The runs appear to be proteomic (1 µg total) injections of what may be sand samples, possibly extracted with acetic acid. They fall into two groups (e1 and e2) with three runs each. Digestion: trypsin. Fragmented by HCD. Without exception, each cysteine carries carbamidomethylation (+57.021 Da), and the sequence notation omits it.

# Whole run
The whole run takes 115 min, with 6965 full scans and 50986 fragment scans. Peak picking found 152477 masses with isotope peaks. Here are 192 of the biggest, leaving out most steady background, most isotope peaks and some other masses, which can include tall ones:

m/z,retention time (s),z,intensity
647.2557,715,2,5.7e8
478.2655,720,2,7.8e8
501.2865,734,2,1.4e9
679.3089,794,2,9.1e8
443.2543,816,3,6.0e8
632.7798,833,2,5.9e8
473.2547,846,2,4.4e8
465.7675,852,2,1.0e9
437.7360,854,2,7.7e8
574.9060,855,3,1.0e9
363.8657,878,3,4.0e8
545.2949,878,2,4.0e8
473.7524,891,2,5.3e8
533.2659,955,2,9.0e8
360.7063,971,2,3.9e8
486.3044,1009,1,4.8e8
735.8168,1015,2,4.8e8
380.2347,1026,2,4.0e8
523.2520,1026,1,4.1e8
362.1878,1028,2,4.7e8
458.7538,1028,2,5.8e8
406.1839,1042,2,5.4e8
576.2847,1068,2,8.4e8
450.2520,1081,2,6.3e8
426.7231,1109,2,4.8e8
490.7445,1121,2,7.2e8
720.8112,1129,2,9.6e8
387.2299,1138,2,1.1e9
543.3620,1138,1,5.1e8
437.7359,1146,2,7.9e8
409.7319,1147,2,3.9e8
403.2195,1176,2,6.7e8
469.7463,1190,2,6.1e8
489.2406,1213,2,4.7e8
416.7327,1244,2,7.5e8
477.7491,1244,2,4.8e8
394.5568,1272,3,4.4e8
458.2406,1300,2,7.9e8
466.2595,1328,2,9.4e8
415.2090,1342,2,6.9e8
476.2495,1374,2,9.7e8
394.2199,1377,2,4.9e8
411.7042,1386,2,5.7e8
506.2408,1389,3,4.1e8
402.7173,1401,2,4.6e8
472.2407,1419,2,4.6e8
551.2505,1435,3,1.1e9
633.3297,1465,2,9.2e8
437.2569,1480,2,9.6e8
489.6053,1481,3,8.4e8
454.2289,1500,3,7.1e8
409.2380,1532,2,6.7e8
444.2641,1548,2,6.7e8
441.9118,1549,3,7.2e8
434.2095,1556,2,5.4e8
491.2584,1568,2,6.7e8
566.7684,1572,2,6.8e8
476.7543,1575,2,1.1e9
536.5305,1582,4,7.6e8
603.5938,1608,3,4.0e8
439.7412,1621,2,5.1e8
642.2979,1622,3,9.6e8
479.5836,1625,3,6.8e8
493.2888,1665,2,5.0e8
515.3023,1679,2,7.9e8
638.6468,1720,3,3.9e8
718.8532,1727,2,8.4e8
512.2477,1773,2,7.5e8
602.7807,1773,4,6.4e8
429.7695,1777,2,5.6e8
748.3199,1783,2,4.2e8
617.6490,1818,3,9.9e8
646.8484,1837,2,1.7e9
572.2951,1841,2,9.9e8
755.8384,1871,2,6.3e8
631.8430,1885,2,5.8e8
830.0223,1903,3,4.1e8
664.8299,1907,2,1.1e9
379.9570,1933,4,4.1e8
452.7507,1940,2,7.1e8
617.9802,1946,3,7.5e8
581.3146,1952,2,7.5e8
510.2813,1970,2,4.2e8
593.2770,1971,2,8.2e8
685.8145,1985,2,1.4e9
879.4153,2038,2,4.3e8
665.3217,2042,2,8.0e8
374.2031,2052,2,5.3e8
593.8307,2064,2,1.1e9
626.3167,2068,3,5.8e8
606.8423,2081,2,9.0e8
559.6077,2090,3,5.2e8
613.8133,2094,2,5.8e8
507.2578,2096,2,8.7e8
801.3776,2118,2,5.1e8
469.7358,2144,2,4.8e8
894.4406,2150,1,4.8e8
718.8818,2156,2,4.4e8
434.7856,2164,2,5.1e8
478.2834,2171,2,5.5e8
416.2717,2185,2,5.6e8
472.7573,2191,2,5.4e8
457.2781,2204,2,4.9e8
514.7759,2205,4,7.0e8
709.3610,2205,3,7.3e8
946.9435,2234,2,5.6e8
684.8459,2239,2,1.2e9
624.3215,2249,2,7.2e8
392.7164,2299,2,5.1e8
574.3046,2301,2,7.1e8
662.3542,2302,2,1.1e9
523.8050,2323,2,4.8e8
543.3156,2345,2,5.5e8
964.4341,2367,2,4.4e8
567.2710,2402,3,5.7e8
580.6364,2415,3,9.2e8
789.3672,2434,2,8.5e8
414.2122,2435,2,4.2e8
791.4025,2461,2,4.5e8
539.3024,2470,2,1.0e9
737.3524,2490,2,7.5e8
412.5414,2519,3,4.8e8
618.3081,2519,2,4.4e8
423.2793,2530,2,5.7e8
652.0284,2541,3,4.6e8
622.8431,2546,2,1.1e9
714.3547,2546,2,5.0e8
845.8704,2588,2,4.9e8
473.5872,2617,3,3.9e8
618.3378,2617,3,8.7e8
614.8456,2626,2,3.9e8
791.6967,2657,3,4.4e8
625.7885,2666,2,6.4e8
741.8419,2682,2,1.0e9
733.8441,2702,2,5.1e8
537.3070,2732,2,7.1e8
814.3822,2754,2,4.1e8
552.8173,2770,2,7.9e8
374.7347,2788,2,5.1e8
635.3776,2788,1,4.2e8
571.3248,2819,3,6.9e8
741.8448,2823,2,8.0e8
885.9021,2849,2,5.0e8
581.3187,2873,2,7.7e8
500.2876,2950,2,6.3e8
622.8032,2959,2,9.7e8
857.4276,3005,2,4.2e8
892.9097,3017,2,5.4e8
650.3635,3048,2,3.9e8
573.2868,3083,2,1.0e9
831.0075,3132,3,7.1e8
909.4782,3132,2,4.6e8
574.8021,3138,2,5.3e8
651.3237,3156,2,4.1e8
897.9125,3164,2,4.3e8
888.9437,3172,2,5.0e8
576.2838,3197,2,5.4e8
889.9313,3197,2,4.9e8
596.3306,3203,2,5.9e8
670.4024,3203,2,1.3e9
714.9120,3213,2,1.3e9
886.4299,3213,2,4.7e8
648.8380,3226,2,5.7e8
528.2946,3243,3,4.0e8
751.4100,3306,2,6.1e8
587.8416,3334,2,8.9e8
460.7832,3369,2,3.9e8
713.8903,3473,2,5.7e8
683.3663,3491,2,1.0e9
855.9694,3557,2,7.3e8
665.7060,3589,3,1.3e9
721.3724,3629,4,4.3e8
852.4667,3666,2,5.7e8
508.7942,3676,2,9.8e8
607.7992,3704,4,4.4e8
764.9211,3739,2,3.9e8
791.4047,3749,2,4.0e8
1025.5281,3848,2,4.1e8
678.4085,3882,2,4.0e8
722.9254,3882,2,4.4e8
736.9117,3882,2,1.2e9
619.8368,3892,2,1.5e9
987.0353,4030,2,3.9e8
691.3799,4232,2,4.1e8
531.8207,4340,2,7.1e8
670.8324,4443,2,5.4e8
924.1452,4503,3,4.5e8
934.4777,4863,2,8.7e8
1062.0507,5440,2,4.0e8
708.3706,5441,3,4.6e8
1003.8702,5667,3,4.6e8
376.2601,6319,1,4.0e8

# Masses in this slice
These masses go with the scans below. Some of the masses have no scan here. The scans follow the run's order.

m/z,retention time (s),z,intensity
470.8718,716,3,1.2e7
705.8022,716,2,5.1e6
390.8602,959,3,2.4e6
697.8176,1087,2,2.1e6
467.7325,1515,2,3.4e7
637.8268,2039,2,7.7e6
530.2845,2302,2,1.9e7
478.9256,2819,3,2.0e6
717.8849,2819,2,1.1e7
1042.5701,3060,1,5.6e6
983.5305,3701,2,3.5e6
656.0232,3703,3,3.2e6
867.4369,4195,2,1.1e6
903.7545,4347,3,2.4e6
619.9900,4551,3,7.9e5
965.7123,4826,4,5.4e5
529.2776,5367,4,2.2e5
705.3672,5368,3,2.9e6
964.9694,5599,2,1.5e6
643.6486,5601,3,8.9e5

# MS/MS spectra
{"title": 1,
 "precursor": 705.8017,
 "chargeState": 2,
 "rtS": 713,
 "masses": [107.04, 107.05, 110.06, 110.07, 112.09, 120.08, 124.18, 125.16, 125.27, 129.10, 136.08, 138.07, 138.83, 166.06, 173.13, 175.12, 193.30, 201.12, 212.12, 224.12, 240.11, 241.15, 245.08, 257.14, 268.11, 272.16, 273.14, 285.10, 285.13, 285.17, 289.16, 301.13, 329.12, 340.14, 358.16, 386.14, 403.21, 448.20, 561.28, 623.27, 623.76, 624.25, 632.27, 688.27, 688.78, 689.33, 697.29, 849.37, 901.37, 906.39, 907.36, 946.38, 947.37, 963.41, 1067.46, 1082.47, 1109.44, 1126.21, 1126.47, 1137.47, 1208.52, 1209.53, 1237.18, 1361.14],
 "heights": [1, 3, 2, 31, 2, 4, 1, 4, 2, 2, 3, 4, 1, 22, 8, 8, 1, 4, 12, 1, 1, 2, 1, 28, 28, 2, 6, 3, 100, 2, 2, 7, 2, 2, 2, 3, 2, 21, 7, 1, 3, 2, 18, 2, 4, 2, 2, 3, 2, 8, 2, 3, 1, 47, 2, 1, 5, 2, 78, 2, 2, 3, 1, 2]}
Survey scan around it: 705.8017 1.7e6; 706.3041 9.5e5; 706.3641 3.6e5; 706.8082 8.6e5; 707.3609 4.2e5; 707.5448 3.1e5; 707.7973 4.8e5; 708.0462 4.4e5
Putative peptide: FHYGGCQGTNNR - 0.99
Assigned peaks:
110.07 → imm. H
112.09 → imm. R-NH3
120.08 → imm. F
136.08 → imm. Y
175.12 → y1
257.14 → a2
273.14 → int. HY-CO
285.13 → b2
289.16 → y2
301.13 → int. HY
403.21 → y3
448.20 → b3
561.28 → y5
623.27 → y11-H2O^2+
623.76 → y11-NH3^2+
632.27 → y11^2+
689.33 → y6
697.29 → parent-NH3^2+
849.37 → y7
906.39 → y8
907.36 → b8
946.38 → y9-NH3
963.41 → y9
1109.44 → y10-NH3
1126.47 → y10

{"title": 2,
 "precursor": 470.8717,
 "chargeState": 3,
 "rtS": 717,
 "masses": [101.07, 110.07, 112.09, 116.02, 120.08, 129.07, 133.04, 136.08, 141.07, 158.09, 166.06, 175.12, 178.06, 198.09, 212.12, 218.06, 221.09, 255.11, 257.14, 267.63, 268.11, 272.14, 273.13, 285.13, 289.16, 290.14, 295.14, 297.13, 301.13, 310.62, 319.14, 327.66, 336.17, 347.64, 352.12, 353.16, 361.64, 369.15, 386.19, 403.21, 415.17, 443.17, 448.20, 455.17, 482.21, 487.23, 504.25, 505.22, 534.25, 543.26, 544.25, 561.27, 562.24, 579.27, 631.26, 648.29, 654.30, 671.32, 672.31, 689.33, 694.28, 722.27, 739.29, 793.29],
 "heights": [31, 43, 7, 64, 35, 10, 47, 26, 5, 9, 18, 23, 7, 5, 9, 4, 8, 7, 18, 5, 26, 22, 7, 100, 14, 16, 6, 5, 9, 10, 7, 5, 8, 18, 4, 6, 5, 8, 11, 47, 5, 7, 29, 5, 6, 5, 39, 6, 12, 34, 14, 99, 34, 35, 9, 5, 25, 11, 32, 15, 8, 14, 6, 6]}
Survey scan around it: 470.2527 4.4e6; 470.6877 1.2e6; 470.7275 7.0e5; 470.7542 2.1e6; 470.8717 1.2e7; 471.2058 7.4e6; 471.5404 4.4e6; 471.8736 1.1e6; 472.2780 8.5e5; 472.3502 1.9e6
Same neutral mass as scan 1, in a different charge state and at about the same time. Shared peaks include scan 1's b2, b3, y1, y2, y3, y5 and y6.
Putative peptide: FHYGGCQGTNNR - 0.99
Assigned peaks:
101.07 → imm. Q
110.07 → imm. H
112.09 → imm. R-NH3
120.08 → imm. F
133.04 → imm. C(cam)
136.08 → imm. Y
158.09 → y1-NH3
175.12 → y1
218.06 → int. GC
221.09 → int. YG
257.14 → a2
272.14 → y2-NH3
273.13 → int. HY-CO
285.13 → b2
289.16 → y2
301.13 → int. HY
336.17 → y6-H2O^2+
361.64 → b6^2+
403.21 → y3
415.17 → int. HYGG
448.20 → b3
482.21 → y9^2+
487.23 → y4-NH3
504.25 → y4
505.22 → b4
534.25 → a5
543.26 → y5-H2O
544.25 → y5-NH3
561.27 → y5
562.24 → b5
671.32 → y6-H2O
672.31 → y6-NH3
689.33 → y6
694.28 → a6
722.27 → b6

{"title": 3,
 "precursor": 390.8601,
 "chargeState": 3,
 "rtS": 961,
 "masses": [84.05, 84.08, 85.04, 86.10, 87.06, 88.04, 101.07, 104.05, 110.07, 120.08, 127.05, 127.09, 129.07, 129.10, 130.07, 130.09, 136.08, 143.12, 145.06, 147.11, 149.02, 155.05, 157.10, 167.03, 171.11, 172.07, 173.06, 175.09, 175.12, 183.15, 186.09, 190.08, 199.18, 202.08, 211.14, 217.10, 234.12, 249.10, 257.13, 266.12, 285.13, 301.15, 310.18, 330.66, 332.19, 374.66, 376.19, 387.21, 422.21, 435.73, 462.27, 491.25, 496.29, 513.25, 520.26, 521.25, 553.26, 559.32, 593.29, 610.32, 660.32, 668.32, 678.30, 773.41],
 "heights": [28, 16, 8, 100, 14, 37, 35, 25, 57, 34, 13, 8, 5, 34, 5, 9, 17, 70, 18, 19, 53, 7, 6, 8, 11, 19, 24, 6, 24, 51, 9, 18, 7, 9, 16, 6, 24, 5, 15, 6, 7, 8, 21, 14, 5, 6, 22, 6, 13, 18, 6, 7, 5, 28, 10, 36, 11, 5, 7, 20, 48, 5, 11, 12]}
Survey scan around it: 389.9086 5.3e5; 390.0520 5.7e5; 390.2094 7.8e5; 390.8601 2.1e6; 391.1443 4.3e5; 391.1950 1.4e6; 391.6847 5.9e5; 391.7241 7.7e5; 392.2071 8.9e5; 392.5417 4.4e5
Putative peptide: DGQPIFHSNR - 0.99
Assigned peaks:
84.05 → imm. Q-NH3
86.10 → imm. L/I
87.06 → imm. N
88.04 → a1
101.07 → imm. Q
110.07 → imm. H
120.08 → imm. F
145.06 → a2
155.05 → b2-H2O
173.06 → b2
175.12 → y1
257.13 → y4^2+
330.66 → y5^2+
376.19 → y3
387.21 → y6^2+
435.73 → y7^2+
491.25 → y8-NH3^2+
513.25 → y4
660.32 → y5
773.41 → y6

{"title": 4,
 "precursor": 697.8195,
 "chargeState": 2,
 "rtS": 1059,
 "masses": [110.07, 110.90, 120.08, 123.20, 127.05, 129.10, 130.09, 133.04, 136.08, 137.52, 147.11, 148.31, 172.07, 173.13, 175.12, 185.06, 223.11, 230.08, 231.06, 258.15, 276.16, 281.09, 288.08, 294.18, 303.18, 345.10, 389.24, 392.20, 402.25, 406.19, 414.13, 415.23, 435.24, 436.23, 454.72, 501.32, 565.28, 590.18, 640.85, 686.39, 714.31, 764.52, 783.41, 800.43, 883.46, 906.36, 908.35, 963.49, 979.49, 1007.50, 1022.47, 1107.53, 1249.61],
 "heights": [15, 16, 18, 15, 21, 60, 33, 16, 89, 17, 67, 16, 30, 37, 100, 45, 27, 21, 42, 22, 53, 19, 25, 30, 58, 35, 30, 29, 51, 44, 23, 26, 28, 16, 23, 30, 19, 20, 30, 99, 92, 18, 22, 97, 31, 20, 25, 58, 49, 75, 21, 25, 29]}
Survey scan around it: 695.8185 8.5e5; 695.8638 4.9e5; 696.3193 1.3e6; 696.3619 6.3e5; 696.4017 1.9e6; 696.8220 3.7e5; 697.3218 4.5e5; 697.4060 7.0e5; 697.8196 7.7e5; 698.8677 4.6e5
Putative peptide: DDGGSYNGQVVQR - 0.99
Assigned peaks:
136.08 → imm. Y
175.12 → y1
230.08 → int. DGG
231.06 → b2
288.08 → b3
303.18 → y2
345.10 → b4
402.25 → y3
414.13 → b5-H2O
501.32 → y4
686.39 → y6
783.41 → y7-NH3
800.43 → y7
963.49 → y8

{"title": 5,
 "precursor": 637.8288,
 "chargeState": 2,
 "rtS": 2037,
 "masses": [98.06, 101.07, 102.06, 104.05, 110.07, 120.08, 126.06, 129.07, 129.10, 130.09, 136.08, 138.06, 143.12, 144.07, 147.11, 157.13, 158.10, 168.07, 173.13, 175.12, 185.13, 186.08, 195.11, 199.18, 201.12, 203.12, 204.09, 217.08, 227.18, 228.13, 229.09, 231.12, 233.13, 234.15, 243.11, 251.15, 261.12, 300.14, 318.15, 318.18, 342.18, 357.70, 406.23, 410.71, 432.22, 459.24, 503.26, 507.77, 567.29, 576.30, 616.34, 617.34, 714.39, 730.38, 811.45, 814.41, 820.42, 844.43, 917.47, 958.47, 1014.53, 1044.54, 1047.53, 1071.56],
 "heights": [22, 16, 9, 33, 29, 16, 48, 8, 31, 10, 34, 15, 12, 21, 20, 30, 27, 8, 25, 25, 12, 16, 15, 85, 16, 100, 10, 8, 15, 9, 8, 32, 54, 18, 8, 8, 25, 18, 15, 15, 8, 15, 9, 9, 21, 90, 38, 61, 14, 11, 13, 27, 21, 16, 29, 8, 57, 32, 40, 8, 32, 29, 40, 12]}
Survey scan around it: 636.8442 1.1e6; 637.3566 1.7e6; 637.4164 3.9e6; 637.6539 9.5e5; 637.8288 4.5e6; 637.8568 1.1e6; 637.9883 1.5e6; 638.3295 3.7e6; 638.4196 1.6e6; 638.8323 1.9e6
Putative peptide: MVSINNIANGGGK - 0.99
Assigned peaks:
104.05 → imm. M
129.10 → y1-H2O
130.09 → y1-NH3
147.11 → y1
203.12 → a2
229.09 → int. NGG
231.12 → b2
243.11 → int. ANG
300.14 → b3-H2O
318.15 → b3
318.18 → y4
342.18 → int. INN
432.22 → y5
503.26 → y6
616.34 → y7
730.38 → y8
844.43 → y9
1044.54 → y11

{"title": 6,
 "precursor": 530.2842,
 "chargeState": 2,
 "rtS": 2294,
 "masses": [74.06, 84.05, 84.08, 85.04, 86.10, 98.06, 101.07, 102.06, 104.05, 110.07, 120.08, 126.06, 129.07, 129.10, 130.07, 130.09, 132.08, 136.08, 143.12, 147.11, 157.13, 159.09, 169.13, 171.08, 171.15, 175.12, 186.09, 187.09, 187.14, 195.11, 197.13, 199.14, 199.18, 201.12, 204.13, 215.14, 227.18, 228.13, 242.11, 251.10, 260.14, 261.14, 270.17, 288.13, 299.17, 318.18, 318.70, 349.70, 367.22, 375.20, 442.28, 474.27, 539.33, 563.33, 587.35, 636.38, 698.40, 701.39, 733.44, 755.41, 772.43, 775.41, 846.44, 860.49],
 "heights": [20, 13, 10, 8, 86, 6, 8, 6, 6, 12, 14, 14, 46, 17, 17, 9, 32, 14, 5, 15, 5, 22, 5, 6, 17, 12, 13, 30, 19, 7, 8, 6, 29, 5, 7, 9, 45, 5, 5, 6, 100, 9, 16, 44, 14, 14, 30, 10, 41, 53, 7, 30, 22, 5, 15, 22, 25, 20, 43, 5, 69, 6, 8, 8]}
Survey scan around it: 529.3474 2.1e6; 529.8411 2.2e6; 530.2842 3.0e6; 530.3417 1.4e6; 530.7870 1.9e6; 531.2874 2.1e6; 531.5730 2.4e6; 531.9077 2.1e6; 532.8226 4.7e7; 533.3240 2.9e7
Putative peptide: TWANLVGGGGK - 0.99
Assigned peaks:
74.06 → a1
84.08 → imm. K-NH3
86.10 → imm. L/I
129.10 → y1-H2O
130.09 → y1-NH3
147.11 → y1
159.09 → imm. W
186.09 → int. AN
204.13 → y2
228.13 → int. NL
260.14 → a2
288.13 → b2
299.17 → int. ANL
318.18 → y4
375.20 → y5
474.27 → y6
587.35 → y7
701.39 → y8
755.41 → y9-NH3
772.43 → y9

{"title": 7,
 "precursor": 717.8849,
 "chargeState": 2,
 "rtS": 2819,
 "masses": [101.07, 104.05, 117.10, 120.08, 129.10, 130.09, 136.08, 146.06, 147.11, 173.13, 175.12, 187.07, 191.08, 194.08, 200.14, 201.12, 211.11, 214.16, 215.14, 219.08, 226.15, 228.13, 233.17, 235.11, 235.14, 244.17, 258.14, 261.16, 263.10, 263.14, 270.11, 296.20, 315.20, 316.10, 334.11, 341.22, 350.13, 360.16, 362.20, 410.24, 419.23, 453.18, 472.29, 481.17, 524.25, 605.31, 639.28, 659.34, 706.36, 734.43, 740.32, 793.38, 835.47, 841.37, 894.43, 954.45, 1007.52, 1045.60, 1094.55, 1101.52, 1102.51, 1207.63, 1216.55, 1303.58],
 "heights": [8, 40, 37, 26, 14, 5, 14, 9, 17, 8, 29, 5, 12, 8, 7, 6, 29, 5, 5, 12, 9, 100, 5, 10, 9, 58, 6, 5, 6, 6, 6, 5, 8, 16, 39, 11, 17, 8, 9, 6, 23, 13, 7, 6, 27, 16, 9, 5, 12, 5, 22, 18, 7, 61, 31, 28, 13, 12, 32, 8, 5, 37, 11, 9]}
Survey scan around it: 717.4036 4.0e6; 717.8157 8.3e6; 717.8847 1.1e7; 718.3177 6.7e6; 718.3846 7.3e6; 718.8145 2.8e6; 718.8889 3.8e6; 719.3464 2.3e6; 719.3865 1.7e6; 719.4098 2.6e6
Putative peptide: VQLSLTSTWGSQK - 0.99
Assigned peaks:
101.07 → imm. Q
129.10 → y1-H2O
130.09 → y1-NH3
147.11 → y1
200.14 → a2
211.11 → b2-NH3
228.13 → b2
258.14 → y2-NH3
341.22 → b3
362.20 → y3
410.24 → b4-H2O
419.23 → y4
605.31 → y5
659.34 → y12-H2O^2+
706.36 → y6
793.38 → y7
894.43 → y8
1007.52 → y9
1094.55 → y10
1207.63 → y11

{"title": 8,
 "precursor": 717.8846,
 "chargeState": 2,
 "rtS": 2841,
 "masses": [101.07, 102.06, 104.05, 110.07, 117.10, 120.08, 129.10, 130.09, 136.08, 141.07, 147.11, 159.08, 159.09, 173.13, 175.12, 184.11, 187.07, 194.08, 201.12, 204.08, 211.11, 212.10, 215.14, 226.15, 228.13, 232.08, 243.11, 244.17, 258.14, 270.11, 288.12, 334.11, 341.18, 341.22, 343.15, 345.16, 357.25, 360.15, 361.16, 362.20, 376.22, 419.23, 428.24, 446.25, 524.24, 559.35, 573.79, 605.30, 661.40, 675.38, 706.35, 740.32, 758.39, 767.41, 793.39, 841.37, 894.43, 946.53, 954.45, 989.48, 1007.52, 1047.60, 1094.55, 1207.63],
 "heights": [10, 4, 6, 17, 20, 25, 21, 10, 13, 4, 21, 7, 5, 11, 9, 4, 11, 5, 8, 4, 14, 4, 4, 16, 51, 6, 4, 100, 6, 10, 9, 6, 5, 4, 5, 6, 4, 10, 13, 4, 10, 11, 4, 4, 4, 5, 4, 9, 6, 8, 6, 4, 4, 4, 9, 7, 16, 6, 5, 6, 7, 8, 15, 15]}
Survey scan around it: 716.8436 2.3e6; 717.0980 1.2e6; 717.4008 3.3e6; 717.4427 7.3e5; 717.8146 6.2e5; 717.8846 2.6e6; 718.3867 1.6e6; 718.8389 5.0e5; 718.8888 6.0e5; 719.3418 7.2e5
Same precursor as scan 7 and at about the same time. The peaks in common include scan 7's y4, y5, y6, y7, y8, y9, y10 and y11.
Putative peptide: VQLSLTSTWGSQK - 0.99
Assigned peaks:
101.07 → imm. Q
129.10 → y1-H2O
130.09 → y1-NH3
147.11 → y1
159.09 → imm. W
211.11 → b2-NH3
228.13 → b2
258.14 → y2-NH3
341.22 → b3
345.16 → int. TWG
362.20 → y3
419.23 → y4
605.30 → y5
706.35 → y6
793.39 → y7
894.43 → y8
1007.52 → y9
1094.55 → y10
1207.63 → y11

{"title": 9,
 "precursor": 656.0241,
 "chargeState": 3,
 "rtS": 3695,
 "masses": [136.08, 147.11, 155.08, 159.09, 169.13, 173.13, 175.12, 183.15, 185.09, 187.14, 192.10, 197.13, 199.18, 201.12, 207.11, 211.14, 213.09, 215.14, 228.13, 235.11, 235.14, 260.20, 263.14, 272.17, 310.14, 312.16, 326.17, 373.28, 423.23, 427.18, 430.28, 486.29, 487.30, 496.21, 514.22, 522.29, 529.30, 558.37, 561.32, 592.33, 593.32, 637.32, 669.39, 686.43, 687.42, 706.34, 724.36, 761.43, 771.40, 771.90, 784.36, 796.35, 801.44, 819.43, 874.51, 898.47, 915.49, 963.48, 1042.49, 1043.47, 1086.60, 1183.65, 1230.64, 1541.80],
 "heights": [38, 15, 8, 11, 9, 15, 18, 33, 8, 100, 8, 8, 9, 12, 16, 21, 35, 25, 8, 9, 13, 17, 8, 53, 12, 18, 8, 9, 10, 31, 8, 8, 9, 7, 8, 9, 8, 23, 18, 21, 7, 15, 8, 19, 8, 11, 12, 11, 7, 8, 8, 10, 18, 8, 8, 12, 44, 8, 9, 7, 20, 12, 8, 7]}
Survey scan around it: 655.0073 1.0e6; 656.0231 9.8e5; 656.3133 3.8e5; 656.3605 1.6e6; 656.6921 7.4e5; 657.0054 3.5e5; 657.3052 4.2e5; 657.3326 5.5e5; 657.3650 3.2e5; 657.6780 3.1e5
Putative peptide: TIPLPDVDSINDQGQLLK - 0.99
Assigned peaks:
147.11 → y1
187.14 → y3^2+
197.13 → b2-H2O
215.14 → b2
260.20 → y2
312.16 → int. PDV
326.17 → int. LPD
373.28 → y3
423.23 → int. PLPD
427.18 → int. PDVD
514.22 → int. PDVDS
522.29 → int. PLPDV
558.37 → y5
669.39 → y6-NH3
686.43 → y6
771.40 → y14^2+
771.90 → y14^2+ isotope
801.44 → y7
819.43 → y15-NH3^2+
898.47 → y8-NH3
915.49 → y8
1230.64 → y11
1541.80 → y14

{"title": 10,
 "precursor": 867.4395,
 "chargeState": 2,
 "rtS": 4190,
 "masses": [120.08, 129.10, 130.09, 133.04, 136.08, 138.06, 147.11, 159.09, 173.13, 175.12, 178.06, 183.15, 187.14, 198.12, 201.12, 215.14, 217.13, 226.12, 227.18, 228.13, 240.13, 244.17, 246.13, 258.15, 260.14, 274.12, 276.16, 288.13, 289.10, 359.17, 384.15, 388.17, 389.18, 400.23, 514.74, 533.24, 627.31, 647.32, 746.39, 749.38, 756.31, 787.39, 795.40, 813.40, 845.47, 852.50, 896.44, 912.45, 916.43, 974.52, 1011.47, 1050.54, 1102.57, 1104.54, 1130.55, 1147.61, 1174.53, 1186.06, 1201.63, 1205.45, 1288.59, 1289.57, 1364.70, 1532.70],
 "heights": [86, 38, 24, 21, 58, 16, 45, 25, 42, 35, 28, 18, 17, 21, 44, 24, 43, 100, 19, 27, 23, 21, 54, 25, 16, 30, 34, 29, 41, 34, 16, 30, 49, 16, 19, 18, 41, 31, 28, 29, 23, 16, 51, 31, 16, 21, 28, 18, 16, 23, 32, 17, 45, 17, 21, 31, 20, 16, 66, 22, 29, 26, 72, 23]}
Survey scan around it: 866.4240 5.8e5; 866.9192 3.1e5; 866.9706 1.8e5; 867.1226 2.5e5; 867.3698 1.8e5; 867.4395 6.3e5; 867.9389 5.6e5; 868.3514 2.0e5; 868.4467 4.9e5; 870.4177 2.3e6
Putative peptide: GSPQYVEQVVEELEK - 0.99
Assigned peaks:
129.10 → y1-H2O
130.09 → y1-NH3
136.08 → imm. Y
147.11 → y1
258.15 → y2-H2O
276.16 → y2
389.18 → int. PQY
533.24 → b5
647.32 → y5
746.39 → y6
795.40 → y13^2+
845.47 → y7
1102.57 → y9
1201.63 → y10
1364.70 → y11

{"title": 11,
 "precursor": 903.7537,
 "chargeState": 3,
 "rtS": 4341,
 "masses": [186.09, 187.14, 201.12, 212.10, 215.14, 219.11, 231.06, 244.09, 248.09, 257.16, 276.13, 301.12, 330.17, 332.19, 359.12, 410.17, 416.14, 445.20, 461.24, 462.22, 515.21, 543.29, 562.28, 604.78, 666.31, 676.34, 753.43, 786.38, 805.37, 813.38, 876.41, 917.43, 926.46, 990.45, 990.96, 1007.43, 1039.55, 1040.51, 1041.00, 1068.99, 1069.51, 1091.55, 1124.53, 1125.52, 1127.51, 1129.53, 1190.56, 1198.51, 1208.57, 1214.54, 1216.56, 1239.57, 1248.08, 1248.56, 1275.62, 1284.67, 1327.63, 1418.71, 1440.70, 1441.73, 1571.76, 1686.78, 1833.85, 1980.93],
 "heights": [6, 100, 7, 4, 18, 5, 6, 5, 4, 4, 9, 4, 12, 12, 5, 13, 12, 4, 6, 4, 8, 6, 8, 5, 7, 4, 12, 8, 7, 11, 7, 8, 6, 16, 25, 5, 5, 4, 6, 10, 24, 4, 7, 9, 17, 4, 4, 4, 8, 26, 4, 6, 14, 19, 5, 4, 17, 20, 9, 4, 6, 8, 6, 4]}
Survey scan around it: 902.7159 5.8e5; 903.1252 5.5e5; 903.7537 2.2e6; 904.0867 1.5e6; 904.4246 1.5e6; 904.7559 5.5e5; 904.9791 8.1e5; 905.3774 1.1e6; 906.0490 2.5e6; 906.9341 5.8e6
Putative peptide: TIDDQGVFFDMLLSHNAENTEGQK - 0.99
Assigned peaks:
186.09 → int. QG
187.14 → a2
201.12 → int. LS
215.14 → b2
231.06 → int. DD
244.09 → int. DQ
257.16 → y2-H2O
301.12 → int. DQG
330.17 → b3
332.19 → y3
359.12 → int. DDQ
410.17 → int. FFD
416.14 → int. DDQG
445.20 → b4
461.24 → y4
562.28 → y5
676.34 → y6
786.38 → y14^2+
805.37 → y7
876.41 → b8
917.43 → b16^2+
990.45 → y9
990.96 → y17^2+
1040.51 → y18^2+
1068.99 → y19^2+
1124.53 → y20-NH3^2+
1127.51 → y10
1190.56 → y21^2+
1214.54 → y11
1248.08 → y22^2+
1327.63 → y12
1440.70 → y13
1571.76 → y14
1686.78 → y15
1833.85 → b16
1980.93 → y17

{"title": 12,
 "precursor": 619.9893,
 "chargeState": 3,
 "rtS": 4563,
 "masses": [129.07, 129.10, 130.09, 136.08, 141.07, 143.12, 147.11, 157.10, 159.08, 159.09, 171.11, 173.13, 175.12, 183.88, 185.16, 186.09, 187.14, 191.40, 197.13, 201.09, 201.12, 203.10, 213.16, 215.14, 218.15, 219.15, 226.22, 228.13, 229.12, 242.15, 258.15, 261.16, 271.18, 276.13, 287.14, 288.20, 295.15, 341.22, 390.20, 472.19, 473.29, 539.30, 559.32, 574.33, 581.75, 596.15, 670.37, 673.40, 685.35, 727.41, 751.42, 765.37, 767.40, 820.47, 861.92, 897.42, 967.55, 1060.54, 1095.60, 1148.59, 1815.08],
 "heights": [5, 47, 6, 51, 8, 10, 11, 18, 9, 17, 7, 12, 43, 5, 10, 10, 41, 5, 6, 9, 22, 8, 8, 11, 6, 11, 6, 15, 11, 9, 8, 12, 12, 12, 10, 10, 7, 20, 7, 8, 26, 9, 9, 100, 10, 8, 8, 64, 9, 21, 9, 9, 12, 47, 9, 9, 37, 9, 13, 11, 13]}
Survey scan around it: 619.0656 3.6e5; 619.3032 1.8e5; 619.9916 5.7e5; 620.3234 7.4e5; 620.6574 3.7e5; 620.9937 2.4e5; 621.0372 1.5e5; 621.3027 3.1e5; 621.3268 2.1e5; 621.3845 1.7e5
Putative peptide: GVIDSSGFQFFVTGQLR - 0.99
Assigned peaks:
129.10 → a2
141.07 → int. TG-H2O
157.10 → b2
159.08 → int. TG
173.13 → int. VT-CO
175.12 → y1
185.16 → int. VI-CO
186.09 → int. GQ
201.12 → int. VT
213.16 → int. VI
229.12 → int. ID
242.15 → int. QL
258.15 → int. VTG
271.18 → y2-NH3
276.13 → int. FQ
287.14 → int. TGQ
288.20 → y2
295.15 → int. FF
473.29 → y4
539.30 → y9-H2O^2+
574.33 → y5
673.40 → y6
685.35 → y12-NH3^2+
820.47 → y7
967.55 → y8
1095.60 → y9

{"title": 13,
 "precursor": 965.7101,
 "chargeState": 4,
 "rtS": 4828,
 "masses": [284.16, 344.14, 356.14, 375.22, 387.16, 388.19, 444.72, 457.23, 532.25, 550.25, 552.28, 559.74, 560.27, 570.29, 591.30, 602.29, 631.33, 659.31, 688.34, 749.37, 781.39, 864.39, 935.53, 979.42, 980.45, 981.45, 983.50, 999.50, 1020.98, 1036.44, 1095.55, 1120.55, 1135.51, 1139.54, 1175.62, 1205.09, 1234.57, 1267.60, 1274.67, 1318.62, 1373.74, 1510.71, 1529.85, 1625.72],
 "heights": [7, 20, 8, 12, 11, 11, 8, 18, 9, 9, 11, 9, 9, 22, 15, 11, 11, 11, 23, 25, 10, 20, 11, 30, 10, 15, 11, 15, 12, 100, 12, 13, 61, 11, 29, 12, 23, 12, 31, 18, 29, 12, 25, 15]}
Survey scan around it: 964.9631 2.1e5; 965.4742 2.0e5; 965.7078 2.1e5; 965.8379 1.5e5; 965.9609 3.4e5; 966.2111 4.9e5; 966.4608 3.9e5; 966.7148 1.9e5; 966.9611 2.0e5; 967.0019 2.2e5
Putative peptide: TTNASIAQTIFDMCRPTLEEQFAVVGDDGTTDLDK - 0.90
Assigned peaks:
344.14 → int. DLD
375.22 → y3
388.19 → b4
559.74 → y11-NH3^2+
570.29 → b6-H2O
591.30 → y5
749.37 → y7
864.39 → y8
979.42 → y9
983.50 → b10-H2O
1036.44 → y10
1135.51 → y11
1234.57 → y12

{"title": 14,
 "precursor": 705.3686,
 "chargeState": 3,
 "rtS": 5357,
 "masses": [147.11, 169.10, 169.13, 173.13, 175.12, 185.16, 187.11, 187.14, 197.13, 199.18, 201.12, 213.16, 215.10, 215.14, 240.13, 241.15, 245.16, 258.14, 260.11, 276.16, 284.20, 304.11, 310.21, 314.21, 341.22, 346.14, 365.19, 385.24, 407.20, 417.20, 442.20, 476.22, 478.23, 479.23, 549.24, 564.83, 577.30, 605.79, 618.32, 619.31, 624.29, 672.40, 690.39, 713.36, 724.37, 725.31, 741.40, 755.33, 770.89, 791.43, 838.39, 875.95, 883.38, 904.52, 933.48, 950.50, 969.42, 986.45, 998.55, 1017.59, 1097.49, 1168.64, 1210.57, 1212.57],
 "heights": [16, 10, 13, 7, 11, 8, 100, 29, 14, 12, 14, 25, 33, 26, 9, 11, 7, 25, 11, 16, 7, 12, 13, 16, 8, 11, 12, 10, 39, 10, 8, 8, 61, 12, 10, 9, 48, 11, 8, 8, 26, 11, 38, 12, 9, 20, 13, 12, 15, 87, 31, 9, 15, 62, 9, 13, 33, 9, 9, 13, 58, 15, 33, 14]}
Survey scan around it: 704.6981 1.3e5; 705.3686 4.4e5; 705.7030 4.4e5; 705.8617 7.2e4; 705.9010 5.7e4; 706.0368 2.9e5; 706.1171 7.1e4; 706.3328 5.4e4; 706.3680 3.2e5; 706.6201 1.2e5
Putative peptide: DVMQNHLMQILTLVAMEK - 0.99
Assigned peaks:
147.11 → y1
185.16 → int. LV-CO
187.11 → a2
187.14 → int. LT-CO
197.13 → int. LT-H2O
213.16 → int. LV
215.10 → b2
215.14 → int. LT
258.14 → y2-H2O
260.11 → int. MQ
276.16 → y2
284.20 → int. LVA
314.21 → int. TLV
346.14 → b3
365.19 → int. NHL
407.20 → y3
478.23 → y4
549.24 → b9^2+
564.83 → y10-NH3^2+
577.30 → y5
605.79 → b10^2+
690.39 → y6
725.31 → b6
791.43 → y7
838.39 → b7
904.52 → y8
950.50 → y16^2+
969.42 → b8
1017.59 → y9
1097.49 → b9
1210.57 → b10

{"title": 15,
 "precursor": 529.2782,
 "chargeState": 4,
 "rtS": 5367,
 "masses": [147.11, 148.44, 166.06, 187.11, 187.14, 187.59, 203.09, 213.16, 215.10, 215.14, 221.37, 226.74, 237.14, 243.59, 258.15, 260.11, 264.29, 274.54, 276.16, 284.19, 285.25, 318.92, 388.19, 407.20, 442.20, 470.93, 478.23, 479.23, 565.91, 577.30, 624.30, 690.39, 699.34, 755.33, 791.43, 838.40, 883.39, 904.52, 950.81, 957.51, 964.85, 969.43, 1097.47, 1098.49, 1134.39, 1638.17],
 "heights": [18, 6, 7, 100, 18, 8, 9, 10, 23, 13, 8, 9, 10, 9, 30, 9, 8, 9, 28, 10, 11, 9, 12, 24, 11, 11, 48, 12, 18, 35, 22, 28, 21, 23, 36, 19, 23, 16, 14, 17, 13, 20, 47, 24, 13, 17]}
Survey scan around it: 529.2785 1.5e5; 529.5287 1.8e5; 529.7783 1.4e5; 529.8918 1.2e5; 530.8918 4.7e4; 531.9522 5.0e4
The same neutral mass as scan 14, in a different charge state and at about the same time. Shared peaks include that scan's y1, y2, y3, y4, y5, y6, y7 and y8.
Putative peptide: DVMQNHLMQILTLVAMEK - 0.99
Assigned peaks:
147.11 → y1
187.11 → a2
187.14 → int. LT-CO
203.09 → int. AM
213.16 → int. LV
215.10 → b2
215.14 → int. LT
258.15 → y2-H2O
260.11 → int. MQ
276.16 → y2
407.20 → y3
478.23 → y4
577.30 → y5
690.39 → y6
791.43 → y7
838.40 → b7
904.52 → y8
969.43 → b8

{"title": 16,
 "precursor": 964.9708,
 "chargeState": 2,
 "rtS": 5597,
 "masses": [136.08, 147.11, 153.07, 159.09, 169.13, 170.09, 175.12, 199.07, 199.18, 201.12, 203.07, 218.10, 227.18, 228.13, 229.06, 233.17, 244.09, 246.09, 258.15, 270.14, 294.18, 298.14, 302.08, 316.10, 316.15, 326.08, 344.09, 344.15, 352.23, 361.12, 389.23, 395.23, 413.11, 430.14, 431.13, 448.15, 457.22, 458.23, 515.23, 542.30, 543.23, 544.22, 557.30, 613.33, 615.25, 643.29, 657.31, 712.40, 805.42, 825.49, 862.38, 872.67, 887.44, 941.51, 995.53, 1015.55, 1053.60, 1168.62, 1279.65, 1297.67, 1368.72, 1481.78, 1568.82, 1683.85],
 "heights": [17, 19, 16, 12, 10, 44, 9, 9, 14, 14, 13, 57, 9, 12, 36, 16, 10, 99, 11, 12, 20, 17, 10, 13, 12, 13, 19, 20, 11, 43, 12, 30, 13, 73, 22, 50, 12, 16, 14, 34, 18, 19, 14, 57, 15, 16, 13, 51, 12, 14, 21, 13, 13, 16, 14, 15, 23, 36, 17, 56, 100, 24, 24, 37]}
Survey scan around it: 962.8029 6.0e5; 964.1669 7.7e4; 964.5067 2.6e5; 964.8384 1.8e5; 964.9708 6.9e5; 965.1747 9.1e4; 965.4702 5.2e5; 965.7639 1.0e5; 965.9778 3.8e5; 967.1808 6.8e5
Putative peptide: NMDSIAEDLDIVAFTFK - 0.99
Assigned peaks:
147.11 → y1
201.12 → int. SI
203.07 → int. DS
218.10 → a2
229.06 → b2-NH3
246.09 → b2
294.18 → y2
298.14 → int. DSI-H2O
316.15 → int. DSI
344.09 → b3-NH3
344.15 → int. DLD
361.12 → b3
395.23 → y3
430.14 → b4-H2O
431.13 → b4-NH3
448.15 → b4
542.30 → y4
543.23 → b5-H2O
613.33 → y5
712.40 → y6
825.49 → y7
1053.60 → y9
1168.62 → y10
1279.65 → y11-H2O
1297.67 → y11
1368.72 → y12
1481.78 → y13
1568.82 → y14
1683.85 → y15

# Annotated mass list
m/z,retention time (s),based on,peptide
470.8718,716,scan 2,FHYGGCQGTNNR
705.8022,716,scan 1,FHYGGCQGTNNR
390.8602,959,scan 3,DGQPIFHSNR
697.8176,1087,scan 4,DDGGSYNGQVVQR
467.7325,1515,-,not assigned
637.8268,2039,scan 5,MVSINNIANGGGK
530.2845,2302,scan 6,TWANLVGGGGK
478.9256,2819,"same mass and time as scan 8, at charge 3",VQLSLTSTWGSQK
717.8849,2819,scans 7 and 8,VQLSLTSTWGSQK
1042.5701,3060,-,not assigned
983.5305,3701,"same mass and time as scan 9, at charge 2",TIPLPDVDSINDQGQLLK
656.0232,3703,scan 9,TIPLPDVDSINDQGQLLK
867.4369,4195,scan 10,GSPQYVEQVVEELEK
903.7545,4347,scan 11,TIDDQGVFFDMLLSHNAENTEGQK
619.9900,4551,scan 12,GVIDSSGFQFFVTGQLR
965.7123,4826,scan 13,TTNASIAQTIFDMCRPTLEEQFAVVGDDGTTDLDK
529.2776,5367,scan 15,DVMQNHLMQILTLVAMEK
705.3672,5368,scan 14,DVMQNHLMQILTLVAMEK
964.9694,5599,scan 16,NMDSIAEDLDIVAFTFK
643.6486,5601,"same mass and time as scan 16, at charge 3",NMDSIAEDLDIVAFTFK